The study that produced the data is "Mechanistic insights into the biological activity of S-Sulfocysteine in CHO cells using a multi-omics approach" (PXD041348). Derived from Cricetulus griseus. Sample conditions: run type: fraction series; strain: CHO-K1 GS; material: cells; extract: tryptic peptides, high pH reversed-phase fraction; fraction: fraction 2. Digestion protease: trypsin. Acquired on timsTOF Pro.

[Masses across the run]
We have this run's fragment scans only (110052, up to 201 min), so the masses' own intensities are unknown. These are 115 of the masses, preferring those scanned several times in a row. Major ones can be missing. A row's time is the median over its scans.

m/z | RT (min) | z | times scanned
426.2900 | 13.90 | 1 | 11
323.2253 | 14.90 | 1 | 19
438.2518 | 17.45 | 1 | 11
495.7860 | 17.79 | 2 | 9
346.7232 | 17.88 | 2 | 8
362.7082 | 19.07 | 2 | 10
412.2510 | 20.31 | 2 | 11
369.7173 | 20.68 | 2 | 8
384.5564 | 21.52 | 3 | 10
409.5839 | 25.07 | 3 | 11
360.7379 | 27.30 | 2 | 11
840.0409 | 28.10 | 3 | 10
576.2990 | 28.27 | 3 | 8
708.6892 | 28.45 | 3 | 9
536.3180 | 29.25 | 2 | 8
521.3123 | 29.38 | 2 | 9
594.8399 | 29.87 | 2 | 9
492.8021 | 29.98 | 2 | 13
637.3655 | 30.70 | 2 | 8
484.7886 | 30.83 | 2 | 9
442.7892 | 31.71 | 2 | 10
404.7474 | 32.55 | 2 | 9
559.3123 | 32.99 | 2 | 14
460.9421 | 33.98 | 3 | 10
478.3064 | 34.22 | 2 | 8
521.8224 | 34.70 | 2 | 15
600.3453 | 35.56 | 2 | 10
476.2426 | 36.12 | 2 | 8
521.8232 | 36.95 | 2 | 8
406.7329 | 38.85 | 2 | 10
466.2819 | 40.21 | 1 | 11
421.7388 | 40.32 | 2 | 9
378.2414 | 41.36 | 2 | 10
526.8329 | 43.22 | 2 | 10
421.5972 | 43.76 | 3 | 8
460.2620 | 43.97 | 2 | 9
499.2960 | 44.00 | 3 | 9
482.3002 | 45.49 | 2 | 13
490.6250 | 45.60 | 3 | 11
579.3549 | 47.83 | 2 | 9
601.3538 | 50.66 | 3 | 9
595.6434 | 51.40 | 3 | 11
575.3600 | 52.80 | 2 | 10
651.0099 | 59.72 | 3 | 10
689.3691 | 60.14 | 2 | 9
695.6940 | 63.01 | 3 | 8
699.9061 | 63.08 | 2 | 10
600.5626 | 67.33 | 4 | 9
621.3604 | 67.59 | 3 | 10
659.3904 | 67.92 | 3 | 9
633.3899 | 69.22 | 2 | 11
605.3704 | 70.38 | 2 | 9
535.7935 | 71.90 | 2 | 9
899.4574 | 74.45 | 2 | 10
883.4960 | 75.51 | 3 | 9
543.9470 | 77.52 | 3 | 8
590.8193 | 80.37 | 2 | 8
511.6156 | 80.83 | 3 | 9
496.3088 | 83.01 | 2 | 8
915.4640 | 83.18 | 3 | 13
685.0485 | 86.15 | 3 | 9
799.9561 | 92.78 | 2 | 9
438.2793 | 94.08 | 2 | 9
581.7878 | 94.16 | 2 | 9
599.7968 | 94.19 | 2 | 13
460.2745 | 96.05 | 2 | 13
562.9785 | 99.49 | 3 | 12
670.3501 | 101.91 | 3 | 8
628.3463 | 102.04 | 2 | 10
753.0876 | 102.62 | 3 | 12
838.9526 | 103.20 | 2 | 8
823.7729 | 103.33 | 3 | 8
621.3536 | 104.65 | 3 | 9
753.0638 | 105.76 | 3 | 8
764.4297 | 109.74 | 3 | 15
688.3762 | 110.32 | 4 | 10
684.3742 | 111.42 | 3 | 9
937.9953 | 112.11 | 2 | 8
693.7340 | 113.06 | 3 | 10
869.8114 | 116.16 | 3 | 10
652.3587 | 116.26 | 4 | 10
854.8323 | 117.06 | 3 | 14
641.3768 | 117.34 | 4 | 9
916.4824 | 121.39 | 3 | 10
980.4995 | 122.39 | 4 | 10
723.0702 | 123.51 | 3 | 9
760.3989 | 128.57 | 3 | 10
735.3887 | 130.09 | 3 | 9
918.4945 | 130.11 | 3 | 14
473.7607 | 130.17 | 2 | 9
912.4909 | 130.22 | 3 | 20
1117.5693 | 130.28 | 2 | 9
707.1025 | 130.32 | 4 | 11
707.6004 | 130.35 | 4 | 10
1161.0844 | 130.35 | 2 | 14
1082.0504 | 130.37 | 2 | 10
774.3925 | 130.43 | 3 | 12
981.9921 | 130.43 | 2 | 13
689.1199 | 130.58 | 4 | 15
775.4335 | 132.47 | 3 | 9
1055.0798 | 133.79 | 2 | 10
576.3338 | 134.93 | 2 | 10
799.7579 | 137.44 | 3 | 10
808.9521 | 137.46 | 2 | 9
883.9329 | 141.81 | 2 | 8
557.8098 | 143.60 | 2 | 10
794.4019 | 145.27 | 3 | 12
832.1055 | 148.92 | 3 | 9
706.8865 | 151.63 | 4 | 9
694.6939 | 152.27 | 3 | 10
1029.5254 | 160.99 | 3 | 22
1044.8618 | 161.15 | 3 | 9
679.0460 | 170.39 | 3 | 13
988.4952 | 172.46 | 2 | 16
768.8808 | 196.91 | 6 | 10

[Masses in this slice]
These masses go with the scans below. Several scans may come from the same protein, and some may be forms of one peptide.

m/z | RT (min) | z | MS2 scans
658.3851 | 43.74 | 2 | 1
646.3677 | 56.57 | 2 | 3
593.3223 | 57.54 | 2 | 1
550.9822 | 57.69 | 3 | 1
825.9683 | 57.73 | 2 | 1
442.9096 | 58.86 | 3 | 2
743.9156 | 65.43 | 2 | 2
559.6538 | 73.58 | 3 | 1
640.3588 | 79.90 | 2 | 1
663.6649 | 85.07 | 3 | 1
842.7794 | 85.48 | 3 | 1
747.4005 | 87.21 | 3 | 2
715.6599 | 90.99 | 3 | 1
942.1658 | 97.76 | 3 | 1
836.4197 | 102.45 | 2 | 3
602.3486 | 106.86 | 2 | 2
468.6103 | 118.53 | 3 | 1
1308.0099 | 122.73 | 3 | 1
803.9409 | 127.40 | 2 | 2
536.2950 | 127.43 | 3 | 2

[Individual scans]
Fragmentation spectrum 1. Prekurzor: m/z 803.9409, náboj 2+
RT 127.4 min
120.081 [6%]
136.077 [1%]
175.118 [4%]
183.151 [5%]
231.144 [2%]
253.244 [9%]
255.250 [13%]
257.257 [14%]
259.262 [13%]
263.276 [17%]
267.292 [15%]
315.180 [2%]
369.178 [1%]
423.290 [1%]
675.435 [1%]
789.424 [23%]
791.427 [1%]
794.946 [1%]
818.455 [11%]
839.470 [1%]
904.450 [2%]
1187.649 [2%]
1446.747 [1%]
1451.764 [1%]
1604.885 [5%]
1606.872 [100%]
Ranked matches:
#1 [TMTpro]-DGLIDPIFQER | fairly high
Protein: Alpha-L-fucosidase (Fuca1, G3HMV7)
Ions assigned: immonium F at 120.081; y1 at 175.118; y6 at 789.424; b5 at 818.455; y7 at 904.450; y10 at 1187.649; prec at 1606.872

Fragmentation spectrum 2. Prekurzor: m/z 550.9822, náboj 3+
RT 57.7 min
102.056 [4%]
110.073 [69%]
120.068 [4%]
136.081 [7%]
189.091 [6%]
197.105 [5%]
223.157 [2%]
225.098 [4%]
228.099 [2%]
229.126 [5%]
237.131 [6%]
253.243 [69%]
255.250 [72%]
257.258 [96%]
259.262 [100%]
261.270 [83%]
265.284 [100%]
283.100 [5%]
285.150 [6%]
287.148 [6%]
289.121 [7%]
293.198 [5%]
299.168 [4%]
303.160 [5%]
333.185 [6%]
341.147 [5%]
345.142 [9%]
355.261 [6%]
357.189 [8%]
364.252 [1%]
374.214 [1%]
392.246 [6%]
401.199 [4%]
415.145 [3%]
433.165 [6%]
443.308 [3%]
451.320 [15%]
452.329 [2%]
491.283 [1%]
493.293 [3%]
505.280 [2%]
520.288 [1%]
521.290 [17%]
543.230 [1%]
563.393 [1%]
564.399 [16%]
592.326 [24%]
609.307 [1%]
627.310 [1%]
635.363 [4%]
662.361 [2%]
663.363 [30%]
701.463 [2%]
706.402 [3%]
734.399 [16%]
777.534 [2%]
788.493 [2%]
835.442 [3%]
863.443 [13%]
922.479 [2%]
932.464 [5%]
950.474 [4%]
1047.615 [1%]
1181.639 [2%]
Ranked matches:
#1 [TMTpro]-SEAAAESHLK[TMTpro] | high
Protein: Protein disulfide-isomerase A5 (H671_4g11747, A0A061I5T5)
Ions assigned: immonium E at 102.056; immonium H at 110.073; a1 at 364.252; b1 at 392.246; y1 at 451.320; a2 at 493.293; b2 at 521.290; y2 at 564.399; b3 at 592.326; b4 at 663.363; y3 at 701.463; a5 at 706.402; b5 at 734.399; y4 at 788.493; a6 at 835.442; b6 at 863.443; a7 at 922.479; b7-H2O at 932.464; b7 at 950.474

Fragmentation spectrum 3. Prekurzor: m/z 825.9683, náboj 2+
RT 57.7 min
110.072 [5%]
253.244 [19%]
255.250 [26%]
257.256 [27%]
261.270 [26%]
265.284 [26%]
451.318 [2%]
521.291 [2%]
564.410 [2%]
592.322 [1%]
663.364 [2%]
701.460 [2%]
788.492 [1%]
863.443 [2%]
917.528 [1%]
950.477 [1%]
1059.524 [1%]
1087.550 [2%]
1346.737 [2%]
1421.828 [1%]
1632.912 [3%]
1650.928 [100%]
Same neutral mass as scan 2, in a different charge state and at about the same time. Shared peaks include that scan's b3, b4, b6, b7, y1, y2, y3 and y4.
Ranked matches:
#1 [TMTpro]-SEAAAESHLK[TMTpro] | fairly high
Protein: Protein disulfide-isomerase A5 (H671_4g11747, A0A061I5T5)
Ions assigned: immonium H at 110.072; y1 at 451.318; b2 at 521.291; y2 at 564.410; b3 at 592.322; b4 at 663.364; y3 at 701.460; y4 at 788.492; b6 at 863.443; y5 at 917.528; b7 at 950.477; b8 at 1087.550; prec at 1650.928

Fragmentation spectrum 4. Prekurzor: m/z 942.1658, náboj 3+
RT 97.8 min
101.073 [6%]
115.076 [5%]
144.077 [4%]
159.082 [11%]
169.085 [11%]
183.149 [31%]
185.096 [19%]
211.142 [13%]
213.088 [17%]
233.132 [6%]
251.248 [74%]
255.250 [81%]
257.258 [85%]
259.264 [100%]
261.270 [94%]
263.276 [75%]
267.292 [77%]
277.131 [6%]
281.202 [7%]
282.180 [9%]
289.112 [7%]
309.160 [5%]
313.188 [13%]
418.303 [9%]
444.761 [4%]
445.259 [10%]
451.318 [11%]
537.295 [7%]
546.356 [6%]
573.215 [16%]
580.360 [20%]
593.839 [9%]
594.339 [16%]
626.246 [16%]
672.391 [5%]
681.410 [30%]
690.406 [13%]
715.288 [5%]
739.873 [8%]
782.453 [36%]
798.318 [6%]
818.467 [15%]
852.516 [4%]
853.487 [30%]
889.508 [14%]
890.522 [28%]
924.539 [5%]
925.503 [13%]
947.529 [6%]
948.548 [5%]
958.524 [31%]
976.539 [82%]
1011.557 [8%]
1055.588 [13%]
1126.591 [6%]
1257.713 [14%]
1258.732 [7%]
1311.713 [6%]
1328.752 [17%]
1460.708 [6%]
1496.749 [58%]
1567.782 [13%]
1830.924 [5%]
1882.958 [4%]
Ranked matches:
#1 [TMTpro]-LQGSQASPLAAPDASDSAATTEK[TMTpro] | high
Protein: Partner of Y14 and mago isoform X1 (Pym1, A0A9J7J939)
Ions assigned: internal PLA at 282.180; b1 at 418.303; y1 at 451.318; b2 at 546.356; internal PDASDS at 573.215; y2 at 580.360; b4-H2O at 672.391; y3 at 681.410; b4 at 690.406; y12-H2O^2 at 739.873; y4 at 782.453; b5 at 818.467; y5 at 853.487; b6 at 889.508; y6 at 924.539; a7 at 948.548; b7-H2O at 958.524; b7 at 976.539; y7 at 1011.557; b8-H2O at 1055.588; y8 at 1126.591; b10 at 1257.713; b11-NH3 at 1311.713; b11 at 1328.752; y12 at 1496.749; y13 at 1567.782; y16-H2O at 1830.924; b17-H2O at 1882.958

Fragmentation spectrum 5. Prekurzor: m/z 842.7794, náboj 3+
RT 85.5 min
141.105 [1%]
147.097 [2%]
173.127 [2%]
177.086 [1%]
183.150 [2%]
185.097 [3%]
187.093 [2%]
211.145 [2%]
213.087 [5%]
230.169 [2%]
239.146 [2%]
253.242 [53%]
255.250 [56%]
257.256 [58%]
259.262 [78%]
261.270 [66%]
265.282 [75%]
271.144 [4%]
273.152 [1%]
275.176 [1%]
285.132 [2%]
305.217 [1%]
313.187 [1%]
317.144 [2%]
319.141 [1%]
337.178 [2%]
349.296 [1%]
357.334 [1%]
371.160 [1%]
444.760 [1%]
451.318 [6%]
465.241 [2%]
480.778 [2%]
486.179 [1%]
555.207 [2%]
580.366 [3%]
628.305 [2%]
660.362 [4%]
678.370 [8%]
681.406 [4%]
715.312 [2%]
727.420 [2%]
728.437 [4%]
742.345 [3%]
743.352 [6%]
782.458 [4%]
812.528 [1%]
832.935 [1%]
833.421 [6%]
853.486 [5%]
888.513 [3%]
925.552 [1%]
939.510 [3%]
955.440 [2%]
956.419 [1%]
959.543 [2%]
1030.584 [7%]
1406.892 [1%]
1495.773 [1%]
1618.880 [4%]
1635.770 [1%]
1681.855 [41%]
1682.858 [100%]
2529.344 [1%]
Relative to scan 4, this peptide measures about 298.16 Da lighter. Shared peaks include that scan's y1, y2, y3, y4 and y5. Moved by the same mass: scan 4's b7 to 678.370 (b4 here), b10 to 959.543 (b7 here), b11 to 1030.584 (b8 here).
Ranked matches:
#1 [TMTpro]-SQASPLAAPDASDSAATTEK[TMTpro] | fairly high
Protein: Partner of Y14 and mago isoform X1 (Pym1, A0A9J7J939)
Ions assigned: y1 at 451.318; y2 at 580.366; b4-H2O at 660.362; b4 at 678.370; y3 at 681.406; y4 at 782.458; y5 at 853.486; b6 at 888.513; b7 at 959.543; b8 at 1030.584

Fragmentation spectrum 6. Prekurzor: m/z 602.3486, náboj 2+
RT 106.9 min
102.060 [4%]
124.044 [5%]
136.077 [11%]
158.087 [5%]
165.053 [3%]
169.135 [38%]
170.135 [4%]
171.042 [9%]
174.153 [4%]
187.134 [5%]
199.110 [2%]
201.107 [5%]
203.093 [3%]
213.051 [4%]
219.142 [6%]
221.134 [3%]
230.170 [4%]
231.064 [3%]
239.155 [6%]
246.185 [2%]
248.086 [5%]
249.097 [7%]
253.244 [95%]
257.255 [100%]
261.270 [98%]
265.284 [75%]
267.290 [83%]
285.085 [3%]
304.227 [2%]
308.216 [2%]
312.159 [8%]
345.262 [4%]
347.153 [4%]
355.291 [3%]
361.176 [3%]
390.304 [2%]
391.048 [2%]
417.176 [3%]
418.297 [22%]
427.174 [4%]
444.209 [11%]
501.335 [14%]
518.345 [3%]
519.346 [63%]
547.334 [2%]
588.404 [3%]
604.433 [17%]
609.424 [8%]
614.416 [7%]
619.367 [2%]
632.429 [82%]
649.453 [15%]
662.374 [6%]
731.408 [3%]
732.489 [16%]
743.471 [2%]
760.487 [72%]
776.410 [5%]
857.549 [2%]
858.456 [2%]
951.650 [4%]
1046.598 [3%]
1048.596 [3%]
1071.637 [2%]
Ranked matches:
#1 [TMTpro]-LTLQPVDN | high
Protein: Calponin (Cnn3, A0A3L7IED2)
Ions assigned: y2-NH3 at 231.064; y2 at 248.086; y3 at 347.153; a1 at 390.304; b1 at 418.297; y4 at 444.209; b2-H2O at 501.335; b2 at 519.346; a3 at 604.433; b3-H2O at 614.416; b3 at 632.429; a4 at 732.489; b4-NH3 at 743.471; b4 at 760.487; b5 at 857.549; b7 at 1071.637

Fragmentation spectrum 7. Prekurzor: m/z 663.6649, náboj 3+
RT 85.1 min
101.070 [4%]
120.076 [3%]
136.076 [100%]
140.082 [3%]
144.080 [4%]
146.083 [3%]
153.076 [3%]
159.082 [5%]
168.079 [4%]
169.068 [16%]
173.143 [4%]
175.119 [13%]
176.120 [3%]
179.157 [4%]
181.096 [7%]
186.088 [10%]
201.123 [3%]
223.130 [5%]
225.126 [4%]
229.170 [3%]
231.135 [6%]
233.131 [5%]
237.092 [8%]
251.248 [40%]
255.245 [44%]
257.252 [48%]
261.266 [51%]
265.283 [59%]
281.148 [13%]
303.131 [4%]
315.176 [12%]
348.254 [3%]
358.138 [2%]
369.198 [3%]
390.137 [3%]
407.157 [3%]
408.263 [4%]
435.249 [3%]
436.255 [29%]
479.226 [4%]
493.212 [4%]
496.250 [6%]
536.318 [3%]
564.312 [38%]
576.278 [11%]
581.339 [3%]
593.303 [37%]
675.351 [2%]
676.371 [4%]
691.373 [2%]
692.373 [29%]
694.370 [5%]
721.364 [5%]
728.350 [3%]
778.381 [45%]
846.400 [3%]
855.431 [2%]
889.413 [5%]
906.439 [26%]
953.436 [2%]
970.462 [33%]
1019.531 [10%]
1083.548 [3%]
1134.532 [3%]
Ranked matches:
#1 [TMTpro]-MQQYDLQGQPYGTR | high
Protein: BOS complex subunit NCLN (I79_013824, G3HSJ1)
Ions assigned: immonium Q at 101.070; immonium Y at 136.076; y1 at 175.119; y1 iso1 at 176.120; internal QG at 186.088; y3-H2O at 315.176; internal QYD at 407.157; a1 at 408.263; b1 at 436.255; y4-NH3 at 479.226; y4 at 496.250; a2 at 536.318; b2 at 564.312; y5-NH3 at 576.278; y5 at 593.303; b3-NH3 at 675.351; b3 at 692.373; y6 at 721.364; y7 at 778.381; b4 at 855.431; y8-NH3 at 889.413; y8 at 906.439; b5-NH3 at 953.436; b5 at 970.462; y9 at 1019.531; b6 at 1083.548

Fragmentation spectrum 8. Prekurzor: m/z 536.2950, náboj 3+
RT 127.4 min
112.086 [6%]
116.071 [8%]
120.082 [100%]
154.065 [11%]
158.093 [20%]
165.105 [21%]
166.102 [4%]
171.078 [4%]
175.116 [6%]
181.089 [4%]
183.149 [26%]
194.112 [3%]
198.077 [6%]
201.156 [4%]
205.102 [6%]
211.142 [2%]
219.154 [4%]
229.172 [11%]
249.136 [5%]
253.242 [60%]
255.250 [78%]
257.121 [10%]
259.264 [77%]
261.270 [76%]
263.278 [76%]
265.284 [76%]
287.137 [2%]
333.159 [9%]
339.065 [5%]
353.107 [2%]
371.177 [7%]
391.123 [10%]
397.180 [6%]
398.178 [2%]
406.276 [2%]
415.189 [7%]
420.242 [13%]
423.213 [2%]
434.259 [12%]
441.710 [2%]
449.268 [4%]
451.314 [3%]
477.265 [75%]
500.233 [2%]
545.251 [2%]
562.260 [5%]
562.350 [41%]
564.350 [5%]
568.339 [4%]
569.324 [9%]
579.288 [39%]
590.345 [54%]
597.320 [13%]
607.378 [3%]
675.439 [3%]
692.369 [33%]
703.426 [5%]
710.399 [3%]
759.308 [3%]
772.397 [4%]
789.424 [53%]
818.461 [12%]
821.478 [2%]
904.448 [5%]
The same neutral mass as scan 1, in a different charge state and at about the same time. Recurring here: that scan's b5, y1, y6 and y7.
Ranked matches:
#1 [TMTpro]-DGLIDPIFQER | high
Protein: Alpha-L-fucosidase (Fuca1, G3HMV7)
Ions assigned: immonium R-NH3 at 112.086; immonium F at 120.082; y1-NH3 at 158.093; y1 at 175.116; internal PI-CO at 183.149; internal PI at 211.142; y2-NH3 at 287.137; y3-NH3 at 415.189; b1 at 420.242; a2 at 449.268; b2 at 477.265; y4-NH3 at 562.260; a3 at 562.350; y4 at 579.288; b3 at 590.345; a4 at 675.439; y5 at 692.369; b4 at 703.426; y6-NH3 at 772.397; y6 at 789.424; b5 at 818.461; y7 at 904.448

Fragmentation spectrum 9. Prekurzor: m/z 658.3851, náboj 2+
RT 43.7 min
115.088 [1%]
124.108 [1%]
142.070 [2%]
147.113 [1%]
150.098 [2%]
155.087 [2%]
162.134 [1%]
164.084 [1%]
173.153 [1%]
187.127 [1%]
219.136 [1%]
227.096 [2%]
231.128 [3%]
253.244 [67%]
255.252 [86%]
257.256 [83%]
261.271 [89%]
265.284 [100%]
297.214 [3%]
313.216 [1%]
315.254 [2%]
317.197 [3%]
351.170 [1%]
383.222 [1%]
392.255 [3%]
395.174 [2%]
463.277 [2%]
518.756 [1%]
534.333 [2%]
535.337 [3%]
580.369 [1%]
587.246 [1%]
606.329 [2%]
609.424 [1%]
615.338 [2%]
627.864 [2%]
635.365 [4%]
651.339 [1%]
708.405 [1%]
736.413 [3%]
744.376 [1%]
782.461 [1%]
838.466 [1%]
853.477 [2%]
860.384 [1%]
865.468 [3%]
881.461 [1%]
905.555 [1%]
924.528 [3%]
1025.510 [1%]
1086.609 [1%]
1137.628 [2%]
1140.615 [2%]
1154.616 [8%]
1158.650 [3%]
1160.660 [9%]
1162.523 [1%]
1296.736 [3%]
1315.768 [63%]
Compared with scan 4, the neutral mass is about 1508.72 Da lighter. Recurring here: that scan's y2, y4 and y6.
Ranked matches:
#1 [TMTpro]-SAATTEK[TMTpro] | medium
Protein: Partner of Y14 and mago isoform X1 (Pym1, A0A9J7J939), if the peptide is right
Ions assigned: y4-NH3^2 at 383.222; b2 at 463.277; y2 at 580.369; b4 at 635.365; b5 at 736.413; y4 at 782.461; b6 at 865.468; y6 at 924.528; prec at 1315.768

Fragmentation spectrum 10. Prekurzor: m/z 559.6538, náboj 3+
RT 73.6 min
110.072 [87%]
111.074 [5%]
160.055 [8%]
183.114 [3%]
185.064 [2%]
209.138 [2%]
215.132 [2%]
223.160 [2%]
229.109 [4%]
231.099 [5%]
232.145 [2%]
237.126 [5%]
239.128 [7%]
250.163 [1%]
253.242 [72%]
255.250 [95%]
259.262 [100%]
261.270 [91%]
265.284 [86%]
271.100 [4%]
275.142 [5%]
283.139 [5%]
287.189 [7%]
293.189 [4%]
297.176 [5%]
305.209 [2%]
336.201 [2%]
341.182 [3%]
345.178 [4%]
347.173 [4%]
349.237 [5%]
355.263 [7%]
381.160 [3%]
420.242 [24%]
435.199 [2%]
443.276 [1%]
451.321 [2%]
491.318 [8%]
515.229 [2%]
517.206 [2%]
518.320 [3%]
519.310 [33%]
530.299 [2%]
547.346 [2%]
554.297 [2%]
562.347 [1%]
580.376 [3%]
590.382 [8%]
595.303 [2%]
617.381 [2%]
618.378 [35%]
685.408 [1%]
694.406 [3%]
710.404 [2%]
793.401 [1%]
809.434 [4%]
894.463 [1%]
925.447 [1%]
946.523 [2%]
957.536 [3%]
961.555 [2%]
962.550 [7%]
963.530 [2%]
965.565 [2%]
Ranked matches:
#1 [TMTpro]-DVVHIDNEK[TMTpro] | high
Protein: Protein disulfide-isomerase A5 (H671_4g11747, A0A061I5T5)
Ions assigned: immonium H at 110.072; immonium H iso1 at 111.074; internal VVH at 336.201; b1 at 420.242; y1 at 451.321; a2 at 491.318; b2 at 519.310; y2-H2O at 562.347; a3 at 590.382; b3 at 618.378; y3 at 694.406; y4 at 809.434

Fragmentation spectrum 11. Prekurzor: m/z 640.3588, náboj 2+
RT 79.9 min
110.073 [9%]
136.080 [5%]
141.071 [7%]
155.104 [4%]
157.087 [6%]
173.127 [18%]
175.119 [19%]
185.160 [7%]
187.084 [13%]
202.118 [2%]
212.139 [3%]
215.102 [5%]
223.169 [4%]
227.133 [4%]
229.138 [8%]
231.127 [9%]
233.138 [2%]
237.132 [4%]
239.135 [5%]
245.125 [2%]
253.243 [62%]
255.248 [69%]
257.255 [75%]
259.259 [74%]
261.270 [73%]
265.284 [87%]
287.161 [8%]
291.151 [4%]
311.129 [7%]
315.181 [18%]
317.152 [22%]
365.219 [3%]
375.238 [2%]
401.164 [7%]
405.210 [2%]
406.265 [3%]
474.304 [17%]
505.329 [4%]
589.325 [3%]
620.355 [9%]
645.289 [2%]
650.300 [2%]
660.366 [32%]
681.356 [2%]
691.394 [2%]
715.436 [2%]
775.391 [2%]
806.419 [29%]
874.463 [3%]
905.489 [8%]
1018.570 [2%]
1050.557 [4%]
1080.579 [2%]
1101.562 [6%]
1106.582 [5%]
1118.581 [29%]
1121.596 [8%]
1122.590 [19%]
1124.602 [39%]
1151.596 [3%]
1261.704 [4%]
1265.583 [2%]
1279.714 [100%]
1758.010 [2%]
Ranked matches:
#1 [TMTpro]-TVDADVLSR | fairly high
Protein: BOS complex subunit NCLN (I79_013824, G3HSJ1)
Ions assigned: y1 at 175.119; y4-NH3^2 at 229.138; y2-NH3 at 245.125; y3 at 375.238; b1 at 406.265; y4 at 474.304; b2 at 505.329; y5 at 589.325; b3 at 620.355; y6 at 660.366; b4 at 691.394; y7 at 775.391; b5 at 806.419; y8 at 874.463; b6 at 905.489; b7 at 1018.570; prec at 1279.714

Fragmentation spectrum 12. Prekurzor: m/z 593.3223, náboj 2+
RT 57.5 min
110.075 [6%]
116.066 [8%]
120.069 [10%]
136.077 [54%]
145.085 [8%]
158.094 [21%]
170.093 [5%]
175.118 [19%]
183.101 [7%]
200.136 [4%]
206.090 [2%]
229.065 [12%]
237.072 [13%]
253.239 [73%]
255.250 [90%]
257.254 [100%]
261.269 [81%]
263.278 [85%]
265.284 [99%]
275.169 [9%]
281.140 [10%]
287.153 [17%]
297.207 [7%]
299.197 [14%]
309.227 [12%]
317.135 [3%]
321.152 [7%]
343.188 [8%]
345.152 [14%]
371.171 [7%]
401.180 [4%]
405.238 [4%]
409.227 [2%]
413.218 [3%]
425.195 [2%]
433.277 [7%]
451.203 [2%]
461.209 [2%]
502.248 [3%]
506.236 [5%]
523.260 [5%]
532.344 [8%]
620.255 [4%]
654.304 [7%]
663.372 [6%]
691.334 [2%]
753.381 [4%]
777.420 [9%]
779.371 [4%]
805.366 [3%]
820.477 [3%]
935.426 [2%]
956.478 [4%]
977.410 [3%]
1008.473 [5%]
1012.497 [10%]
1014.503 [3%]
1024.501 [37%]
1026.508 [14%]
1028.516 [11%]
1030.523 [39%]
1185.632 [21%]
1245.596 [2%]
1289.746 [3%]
Ranked matches:
#1 [TMTpro]-QVMNAYR | fairly high
Protein: BOS complex subunit NCLN (I79_013824, G3HSJ1)
Ions assigned: immonium Y at 136.077; y1-NH3 at 158.094; y1 at 175.118; y2-NH3 at 321.152; y3 at 409.227; b1 at 433.277; y4-NH3 at 506.236; y4 at 523.260; b2 at 532.344; y5 at 654.304; b3 at 663.372; y6 at 753.381; b4 at 777.420; prec at 1185.632

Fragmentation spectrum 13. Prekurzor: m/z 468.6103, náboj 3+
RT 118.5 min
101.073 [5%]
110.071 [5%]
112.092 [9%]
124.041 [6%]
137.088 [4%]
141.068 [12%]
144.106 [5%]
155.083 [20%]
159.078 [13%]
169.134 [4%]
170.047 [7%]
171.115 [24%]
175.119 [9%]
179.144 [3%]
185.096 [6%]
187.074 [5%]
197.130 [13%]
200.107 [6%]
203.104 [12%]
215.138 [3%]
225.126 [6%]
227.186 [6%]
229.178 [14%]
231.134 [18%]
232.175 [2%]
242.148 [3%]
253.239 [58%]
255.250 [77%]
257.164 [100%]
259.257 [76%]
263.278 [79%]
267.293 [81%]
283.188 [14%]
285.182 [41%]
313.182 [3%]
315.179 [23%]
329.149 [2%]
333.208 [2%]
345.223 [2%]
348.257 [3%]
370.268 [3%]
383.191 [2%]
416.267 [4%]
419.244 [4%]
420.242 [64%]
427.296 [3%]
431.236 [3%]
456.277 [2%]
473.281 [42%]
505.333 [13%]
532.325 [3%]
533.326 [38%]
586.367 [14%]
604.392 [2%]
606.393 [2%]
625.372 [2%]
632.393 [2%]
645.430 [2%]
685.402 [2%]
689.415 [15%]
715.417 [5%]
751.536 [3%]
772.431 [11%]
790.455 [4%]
Ranked matches:
#1 [TMTpro]-DLVGELGAAVR | high
Protein: Alpha-L-fucosidase (Fuca1, G3HMV7)
Ions assigned: y1 at 175.119; internal LGA at 242.148; y2-NH3 at 257.164; y3 at 345.223; b1 at 420.242; y5 at 473.281; a2 at 505.333; b2 at 533.326; y6 at 586.367; b3 at 632.393; b4 at 689.415; y8 at 772.431

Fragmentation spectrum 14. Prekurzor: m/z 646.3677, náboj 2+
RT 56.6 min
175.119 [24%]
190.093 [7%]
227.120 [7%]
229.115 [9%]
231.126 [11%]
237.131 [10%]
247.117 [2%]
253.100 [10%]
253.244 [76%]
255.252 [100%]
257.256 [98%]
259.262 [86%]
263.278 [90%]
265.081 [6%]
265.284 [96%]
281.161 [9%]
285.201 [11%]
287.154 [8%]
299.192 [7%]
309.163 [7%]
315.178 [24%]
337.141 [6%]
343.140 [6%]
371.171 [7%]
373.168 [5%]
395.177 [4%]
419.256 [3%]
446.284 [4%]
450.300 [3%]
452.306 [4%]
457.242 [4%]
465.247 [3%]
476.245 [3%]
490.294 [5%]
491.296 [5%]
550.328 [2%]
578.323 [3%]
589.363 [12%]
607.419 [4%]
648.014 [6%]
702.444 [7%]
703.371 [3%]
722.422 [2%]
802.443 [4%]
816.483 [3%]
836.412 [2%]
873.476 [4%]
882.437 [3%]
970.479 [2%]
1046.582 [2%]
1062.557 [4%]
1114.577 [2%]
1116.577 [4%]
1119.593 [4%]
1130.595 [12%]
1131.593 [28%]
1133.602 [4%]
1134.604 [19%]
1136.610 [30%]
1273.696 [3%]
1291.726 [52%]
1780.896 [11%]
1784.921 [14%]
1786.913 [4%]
Ranked matches:
#1 [TMTpro]-NAVLNTEAR | fairly high
Protein: BOS complex subunit NCLN (I79_013824, G3HSJ1)
Ions assigned: y1 at 175.119; b1 at 419.256; y4 at 476.245; b2 at 490.294; b3 at 589.363; b4 at 702.444; y6 at 703.371; y7 at 802.443; b5 at 816.483; y8 at 873.476; b7 at 1046.582; prec at 1291.726

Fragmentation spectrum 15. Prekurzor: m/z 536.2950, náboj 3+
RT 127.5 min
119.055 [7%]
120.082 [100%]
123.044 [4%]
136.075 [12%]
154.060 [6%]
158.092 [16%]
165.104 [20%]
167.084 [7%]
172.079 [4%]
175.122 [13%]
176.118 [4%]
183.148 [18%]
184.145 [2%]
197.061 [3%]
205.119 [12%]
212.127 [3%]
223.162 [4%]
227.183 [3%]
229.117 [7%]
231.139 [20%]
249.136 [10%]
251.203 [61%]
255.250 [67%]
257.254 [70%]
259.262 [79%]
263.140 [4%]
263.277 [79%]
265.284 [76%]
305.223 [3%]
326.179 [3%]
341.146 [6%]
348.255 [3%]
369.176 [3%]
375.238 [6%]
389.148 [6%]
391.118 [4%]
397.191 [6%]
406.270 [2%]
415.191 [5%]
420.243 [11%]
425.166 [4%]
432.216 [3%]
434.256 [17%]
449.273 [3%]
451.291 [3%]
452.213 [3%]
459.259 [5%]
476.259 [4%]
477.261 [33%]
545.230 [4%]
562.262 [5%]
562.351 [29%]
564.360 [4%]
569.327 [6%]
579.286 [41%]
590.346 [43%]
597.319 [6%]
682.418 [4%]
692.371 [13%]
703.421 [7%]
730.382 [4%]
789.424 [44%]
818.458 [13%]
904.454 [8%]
The same precursor as scan 8 and at about the same time. Recurring here: scan 8's b3, b4, b5, y1, y4, y5, y6 and y7.
Ranked matches:
#1 [TMTpro]-DGLIDPIFQER | high
Protein: Alpha-L-fucosidase (Fuca1, G3HMV7)
Ions assigned: immonium F at 120.082; y1-NH3 at 158.092; y1 at 175.122; y3-NH3 at 415.191; b1 at 420.243; y3 at 432.216; a2 at 449.273; b2-H2O at 459.259; b2 at 477.261; y4-NH3 at 562.262; a3 at 562.351; y4 at 579.286; b3 at 590.346; y5 at 692.371; b4 at 703.421; y6 at 789.424; b5 at 818.458; y7 at 904.454

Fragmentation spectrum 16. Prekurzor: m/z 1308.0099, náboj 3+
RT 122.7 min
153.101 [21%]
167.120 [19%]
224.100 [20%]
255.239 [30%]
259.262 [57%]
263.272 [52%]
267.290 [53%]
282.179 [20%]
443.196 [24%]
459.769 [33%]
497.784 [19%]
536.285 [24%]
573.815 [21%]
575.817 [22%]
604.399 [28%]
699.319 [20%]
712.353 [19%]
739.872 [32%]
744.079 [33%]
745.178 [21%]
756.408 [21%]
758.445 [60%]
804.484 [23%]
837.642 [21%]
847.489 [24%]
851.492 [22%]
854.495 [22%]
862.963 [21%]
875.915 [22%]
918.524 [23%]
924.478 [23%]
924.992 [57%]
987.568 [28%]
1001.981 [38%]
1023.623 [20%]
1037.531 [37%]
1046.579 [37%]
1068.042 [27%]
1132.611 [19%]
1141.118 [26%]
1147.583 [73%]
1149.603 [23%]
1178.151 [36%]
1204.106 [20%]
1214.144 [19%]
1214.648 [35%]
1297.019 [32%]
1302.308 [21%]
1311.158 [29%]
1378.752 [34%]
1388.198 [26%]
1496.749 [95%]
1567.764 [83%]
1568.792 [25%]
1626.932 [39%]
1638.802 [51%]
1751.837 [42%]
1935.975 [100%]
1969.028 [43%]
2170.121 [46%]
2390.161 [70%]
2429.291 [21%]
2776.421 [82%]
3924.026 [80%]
Ranked matches:
#1 [TMTpro]-VSLGDAAQTPSALQGSQASPLAAPDASDSAATTEK[TMTpro] | fairly high
Protein: Partner of Y14 and mago isoform X1 (Pym1, A0A9J7J939)
Ions assigned: internal PLA at 282.179; b3 at 604.399; y12-H2O^2 at 739.872; b5-H2O at 758.445; b6 at 847.489; b7 at 918.524; y16^2 at 924.992; b8 at 1046.579; y19^2 at 1068.042; y22^2 at 1204.106; y26^2 at 1388.198; y12 at 1496.749; y13 at 1567.764; y14 at 1638.802; y17 at 1935.975; b18-H2O at 1969.028; y22-NH3 at 2390.161

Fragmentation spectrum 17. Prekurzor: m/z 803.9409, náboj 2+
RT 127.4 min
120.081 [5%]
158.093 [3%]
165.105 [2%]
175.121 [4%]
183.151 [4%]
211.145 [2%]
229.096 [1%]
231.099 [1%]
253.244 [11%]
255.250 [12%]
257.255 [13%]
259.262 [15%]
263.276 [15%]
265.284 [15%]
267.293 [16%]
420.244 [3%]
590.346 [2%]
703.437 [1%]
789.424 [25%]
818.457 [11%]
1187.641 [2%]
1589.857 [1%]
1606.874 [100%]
The same precursor as scan 1 and at about the same time. Recurring here: scan 1's b5, y1, y6 and y10.
Ranked matches:
#1 [TMTpro]-DGLIDPIFQER | high
Protein: Alpha-L-fucosidase (Fuca1, G3HMV7)
Ions assigned: immonium F at 120.081; y1-NH3 at 158.093; y1 at 175.121; b1 at 420.244; b3 at 590.346; b4 at 703.437; y6 at 789.424; b5 at 818.457; y10 at 1187.641; prec at 1606.874

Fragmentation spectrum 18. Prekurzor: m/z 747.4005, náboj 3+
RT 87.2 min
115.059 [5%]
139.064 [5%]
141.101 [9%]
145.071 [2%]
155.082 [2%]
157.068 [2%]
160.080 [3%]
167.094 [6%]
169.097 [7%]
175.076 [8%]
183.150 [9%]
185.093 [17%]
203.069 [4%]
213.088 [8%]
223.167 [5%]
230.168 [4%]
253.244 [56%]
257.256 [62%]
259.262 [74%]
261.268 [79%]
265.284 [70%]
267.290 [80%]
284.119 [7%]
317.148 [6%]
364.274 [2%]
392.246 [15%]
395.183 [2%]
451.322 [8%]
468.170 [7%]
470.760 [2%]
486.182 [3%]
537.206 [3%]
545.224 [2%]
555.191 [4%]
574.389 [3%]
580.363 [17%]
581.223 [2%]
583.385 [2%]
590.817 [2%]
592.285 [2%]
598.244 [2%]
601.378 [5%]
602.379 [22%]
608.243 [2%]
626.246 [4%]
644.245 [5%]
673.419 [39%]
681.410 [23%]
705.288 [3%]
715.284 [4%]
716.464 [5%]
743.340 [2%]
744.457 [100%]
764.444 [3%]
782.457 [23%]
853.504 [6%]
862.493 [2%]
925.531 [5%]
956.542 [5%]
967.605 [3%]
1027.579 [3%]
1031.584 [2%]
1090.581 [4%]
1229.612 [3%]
Against scan 5, the neutral mass is about 286.14 Da lighter. Shared peaks include scan 5's y1, y2, y3, y4 and y5. Shifted by that mass: that scan's b6 to 602.379 (b3 here), b7 to 673.419 (b4 here), b8 to 744.457 (b5 here).
Ranked matches:
#1 [TMTpro]-SPLAAPDASDSAATTEK[TMTpro] | high
Protein: Partner of Y14 and mago isoform X1 (Pym1, A0A9J7J939)
Ions assigned: b1 at 392.246; y1 at 451.322; internal PDASD at 486.182; a3 at 574.389; y2 at 580.363; b3 at 602.379; b4 at 673.419; y3 at 681.410; a5 at 716.464; b5 at 744.457; y4-H2O at 764.444; y4 at 782.457; y5 at 853.504; b7 at 956.542; b8 at 1027.579; b10 at 1229.612

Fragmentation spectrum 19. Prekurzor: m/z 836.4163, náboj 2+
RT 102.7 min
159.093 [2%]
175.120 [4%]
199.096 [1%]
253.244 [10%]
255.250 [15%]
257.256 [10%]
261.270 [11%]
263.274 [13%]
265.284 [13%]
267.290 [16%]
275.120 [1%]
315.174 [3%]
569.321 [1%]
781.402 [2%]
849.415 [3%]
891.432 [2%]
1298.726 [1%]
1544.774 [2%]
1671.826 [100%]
Ranked matches:
#1 [TMTpro]-YTPDWQSLDSR | medium
Protein: Alpha-L-fucosidase (Fuca1, G3HMV7), if the peptide is right
Ions assigned: immonium W at 159.093; y1 at 175.120; b2 at 569.321; b4 at 781.402; y7 at 891.432; prec at 1671.826

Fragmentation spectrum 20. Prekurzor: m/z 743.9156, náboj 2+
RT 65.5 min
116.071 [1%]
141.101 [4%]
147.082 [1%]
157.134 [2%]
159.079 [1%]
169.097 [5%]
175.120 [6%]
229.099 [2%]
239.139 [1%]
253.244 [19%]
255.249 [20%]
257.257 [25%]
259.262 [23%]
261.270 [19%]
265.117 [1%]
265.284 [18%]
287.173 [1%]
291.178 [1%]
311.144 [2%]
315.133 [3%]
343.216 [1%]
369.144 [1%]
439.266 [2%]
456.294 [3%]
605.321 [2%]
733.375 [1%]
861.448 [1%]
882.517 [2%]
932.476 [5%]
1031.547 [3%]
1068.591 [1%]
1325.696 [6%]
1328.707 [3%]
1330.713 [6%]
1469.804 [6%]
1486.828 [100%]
Ranked matches:
#1 [TMTpro]-NGEQQAVPALR | fairly high
Protein: Protein disulfide-isomerase A5 (H671_4g11747, A0A061I5T5)
Ions assigned: y1 at 175.120; y4-NH3 at 439.266; y4 at 456.294; b3 at 605.321; b4 at 733.375; b5 at 861.448; y8 at 882.517; b6 at 932.476; b7 at 1031.547; y10 at 1068.591; prec at 1486.828

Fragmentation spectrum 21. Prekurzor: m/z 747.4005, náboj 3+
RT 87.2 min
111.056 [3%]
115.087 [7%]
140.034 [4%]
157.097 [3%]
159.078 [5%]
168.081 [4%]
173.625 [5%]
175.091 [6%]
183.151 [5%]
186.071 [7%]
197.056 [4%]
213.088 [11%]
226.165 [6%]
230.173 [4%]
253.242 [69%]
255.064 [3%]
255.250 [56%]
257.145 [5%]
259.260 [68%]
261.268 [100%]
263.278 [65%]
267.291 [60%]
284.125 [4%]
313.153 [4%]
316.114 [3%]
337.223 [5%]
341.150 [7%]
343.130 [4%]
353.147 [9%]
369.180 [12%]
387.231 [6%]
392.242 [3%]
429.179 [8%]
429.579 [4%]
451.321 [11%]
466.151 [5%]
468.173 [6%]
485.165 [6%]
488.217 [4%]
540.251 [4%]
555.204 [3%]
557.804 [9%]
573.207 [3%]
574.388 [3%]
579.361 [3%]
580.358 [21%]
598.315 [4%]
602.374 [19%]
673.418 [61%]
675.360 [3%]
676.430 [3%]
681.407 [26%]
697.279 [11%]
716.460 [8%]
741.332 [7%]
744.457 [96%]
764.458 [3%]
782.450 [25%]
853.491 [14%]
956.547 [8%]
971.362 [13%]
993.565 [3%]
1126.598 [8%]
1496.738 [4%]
The same precursor as scan 18 and at about the same time. Shared peaks include that scan's b4, b5, b7, y1, y2, y3, y4 and y5.
Ranked matches:
#1 [TMTpro]-SPLAAPDASDSAATTEK[TMTpro] | high
Protein: Partner of Y14 and mago isoform X1 (Pym1, A0A9J7J939)
Ions assigned: y1^2 at 226.165; internal APD at 284.125; b1 at 392.242; y1 at 451.321; a3 at 574.388; y2 at 580.358; y9-H2O^2 at 598.315; b3 at 602.374; b4 at 673.418; y3 at 681.407; a5 at 716.460; b5 at 744.457; y4-H2O at 764.458; y4 at 782.450; y5 at 853.491; b7 at 956.547; y7-H2O at 993.565; y8 at 1126.598; y12 at 1496.738

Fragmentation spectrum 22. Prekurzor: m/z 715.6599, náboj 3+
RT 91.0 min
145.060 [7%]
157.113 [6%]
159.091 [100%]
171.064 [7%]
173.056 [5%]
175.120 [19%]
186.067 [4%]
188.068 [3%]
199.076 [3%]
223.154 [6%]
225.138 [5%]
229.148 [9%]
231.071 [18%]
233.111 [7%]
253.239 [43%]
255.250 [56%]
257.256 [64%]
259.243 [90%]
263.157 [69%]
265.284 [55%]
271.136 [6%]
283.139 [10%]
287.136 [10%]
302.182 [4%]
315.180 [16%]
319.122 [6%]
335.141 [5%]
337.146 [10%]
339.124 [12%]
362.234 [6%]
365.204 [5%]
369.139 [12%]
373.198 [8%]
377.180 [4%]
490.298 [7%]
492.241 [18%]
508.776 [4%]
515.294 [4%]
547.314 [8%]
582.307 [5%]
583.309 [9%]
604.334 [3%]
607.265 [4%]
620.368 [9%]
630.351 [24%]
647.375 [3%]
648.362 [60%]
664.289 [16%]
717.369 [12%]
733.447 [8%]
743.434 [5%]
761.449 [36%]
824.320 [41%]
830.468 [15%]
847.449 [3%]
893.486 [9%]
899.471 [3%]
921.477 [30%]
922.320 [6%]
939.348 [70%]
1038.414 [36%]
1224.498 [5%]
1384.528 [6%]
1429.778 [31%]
Ranked matches:
#1 [TMTpro]-GQGTIC[Carbamidomethyl]WVDC[Carbamidomethyl]GDTESR | high
Protein: Protein disulfide-isomerase A5 (H671_4g11747, A0A061I5T5)
Ions assigned: internal GD-CO at 145.060; immonium W at 159.091; internal GD at 173.056; y1 at 175.120; internal QGT at 287.136; b1 at 362.234; b2 at 490.298; y4 at 492.241; b3 at 547.314; y5 at 607.265; a4 at 620.368; b4-H2O at 630.351; b4 at 648.362; y6 at 664.289; a5 at 733.447; b5-H2O at 743.434; b5 at 761.449; y7 at 824.320; a6 at 893.486; b6 at 921.477; y8-NH3 at 922.320; y8 at 939.348; y9 at 1038.414; y10 at 1224.498; y11 at 1384.528

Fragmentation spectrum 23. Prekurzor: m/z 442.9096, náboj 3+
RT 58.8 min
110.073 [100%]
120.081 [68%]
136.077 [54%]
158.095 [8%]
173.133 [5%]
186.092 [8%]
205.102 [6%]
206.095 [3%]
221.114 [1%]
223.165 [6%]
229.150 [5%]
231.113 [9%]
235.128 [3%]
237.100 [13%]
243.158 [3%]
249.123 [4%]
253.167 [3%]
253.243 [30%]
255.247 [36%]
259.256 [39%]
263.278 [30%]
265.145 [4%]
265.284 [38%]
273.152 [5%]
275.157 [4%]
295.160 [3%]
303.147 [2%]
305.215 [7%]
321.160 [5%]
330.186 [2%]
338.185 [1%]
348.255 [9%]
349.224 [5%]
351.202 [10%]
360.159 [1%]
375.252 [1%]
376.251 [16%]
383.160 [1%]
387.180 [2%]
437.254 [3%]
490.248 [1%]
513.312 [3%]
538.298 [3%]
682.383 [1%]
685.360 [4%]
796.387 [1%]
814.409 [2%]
Ranked matches:
#1 [TMTpro]-AHEFTVYR | medium
Protein: BOS complex subunit NCLN (I79_013824, G3HSJ1), if the peptide is right
Ions assigned: immonium H at 110.073; immonium F at 120.081; immonium Y at 136.077; y1-NH3 at 158.095; internal FT-H2O at 231.113; internal FT at 249.123; cleaved tag at 305.215; y2-NH3 at 321.160; y2 at 338.185; a1 at 348.255; b1 at 376.251; y3 at 437.254; b2 at 513.312; y4 at 538.298; y5 at 685.360; y6-H2O at 796.387; y6 at 814.409

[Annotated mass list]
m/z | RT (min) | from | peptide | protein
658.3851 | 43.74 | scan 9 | [TMTpro]-SAATTEK[TMTpro] (uncertain) | Pym1, if the peptide is right
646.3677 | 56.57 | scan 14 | [TMTpro]-NAVLNTEAR | BOS complex subunit NCLN (G3HSJ1)
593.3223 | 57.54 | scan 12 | [TMTpro]-QVMNAYR | BOS complex subunit NCLN (G3HSJ1)
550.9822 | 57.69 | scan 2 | [TMTpro]-SEAAAESHLK[TMTpro] | Protein disulfide-isomerase A5 (A0A061I5T5)
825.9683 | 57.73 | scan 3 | [TMTpro]-SEAAAESHLK[TMTpro] | Protein disulfide-isomerase A5 (A0A061I5T5)
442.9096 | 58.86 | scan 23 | [TMTpro]-AHEFTVYR (uncertain) | BOS complex subunit NCLN (G3HSJ1), if the peptide is right
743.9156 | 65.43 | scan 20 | [TMTpro]-NGEQQAVPALR | Protein disulfide-isomerase A5 (A0A061I5T5)
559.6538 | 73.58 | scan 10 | [TMTpro]-DVVHIDNEK[TMTpro] | Protein disulfide-isomerase A5 (A0A061I5T5)
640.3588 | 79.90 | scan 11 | [TMTpro]-TVDADVLSR | BOS complex subunit NCLN (G3HSJ1)
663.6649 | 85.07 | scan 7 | [TMTpro]-MQQYDLQGQPYGTR | BOS complex subunit NCLN (G3HSJ1)
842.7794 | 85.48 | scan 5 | [TMTpro]-SQASPLAAPDASDSAATTEK[TMTpro] | Pym1
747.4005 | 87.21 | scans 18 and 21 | [TMTpro]-SPLAAPDASDSAATTEK[TMTpro] | Pym1
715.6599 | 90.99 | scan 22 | [TMTpro]-GQGTIC[Carbamidomethyl]WVDC[Carbamidomethyl]GDTESR | Protein disulfide-isomerase A5 (A0A061I5T5)
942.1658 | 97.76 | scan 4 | [TMTpro]-LQGSQASPLAAPDASDSAATTEK[TMTpro] | Pym1
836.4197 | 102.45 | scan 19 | [TMTpro]-YTPDWQSLDSR (uncertain) | Fuca1, if the peptide is right
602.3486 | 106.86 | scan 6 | [TMTpro]-LTLQPVDN | Cnn3
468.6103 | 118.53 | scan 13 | [TMTpro]-DLVGELGAAVR | Fuca1
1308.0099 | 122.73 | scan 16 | [TMTpro]-VSLGDAAQTPSALQGSQASPLAAPDASDSAATTEK[TMTpro] | Pym1
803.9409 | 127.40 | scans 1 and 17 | [TMTpro]-DGLIDPIFQER | Fuca1
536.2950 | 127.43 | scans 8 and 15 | [TMTpro]-DGLIDPIFQER | Fuca1

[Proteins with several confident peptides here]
- Scans 1, 8, 13, 15 and 17: 2 peptides of Alpha-L-fucosidase (Fuca1, G3HMV7). These scans cover residues 159-169 and 340-350 of its 462 residues. Scan 19 may belong here too.
- Scans 2, 3, 10, 20 and 22: 4 peptides of Protein disulfide-isomerase A5 (H671_4g11747, A0A061I5T5). These scans cover residues 121-130, 141-156, 210-218 and 418-428 of its 577 residues.
- Scans 4, 5, 16, 18 and 21: 4 peptides of Partner of Y14 and mago isoform X1 (Pym1, A0A9J7J939). These scans cover residues 207-241 of its 295 residues. Scan 9 may belong here too.
- Scans 7, 11, 12 and 14: 4 peptides of BOS complex subunit NCLN (I79_013824, G3HSJ1). These scans cover residues 51-82 and 512-518 of its 697 residues. Scan 23 may belong here too.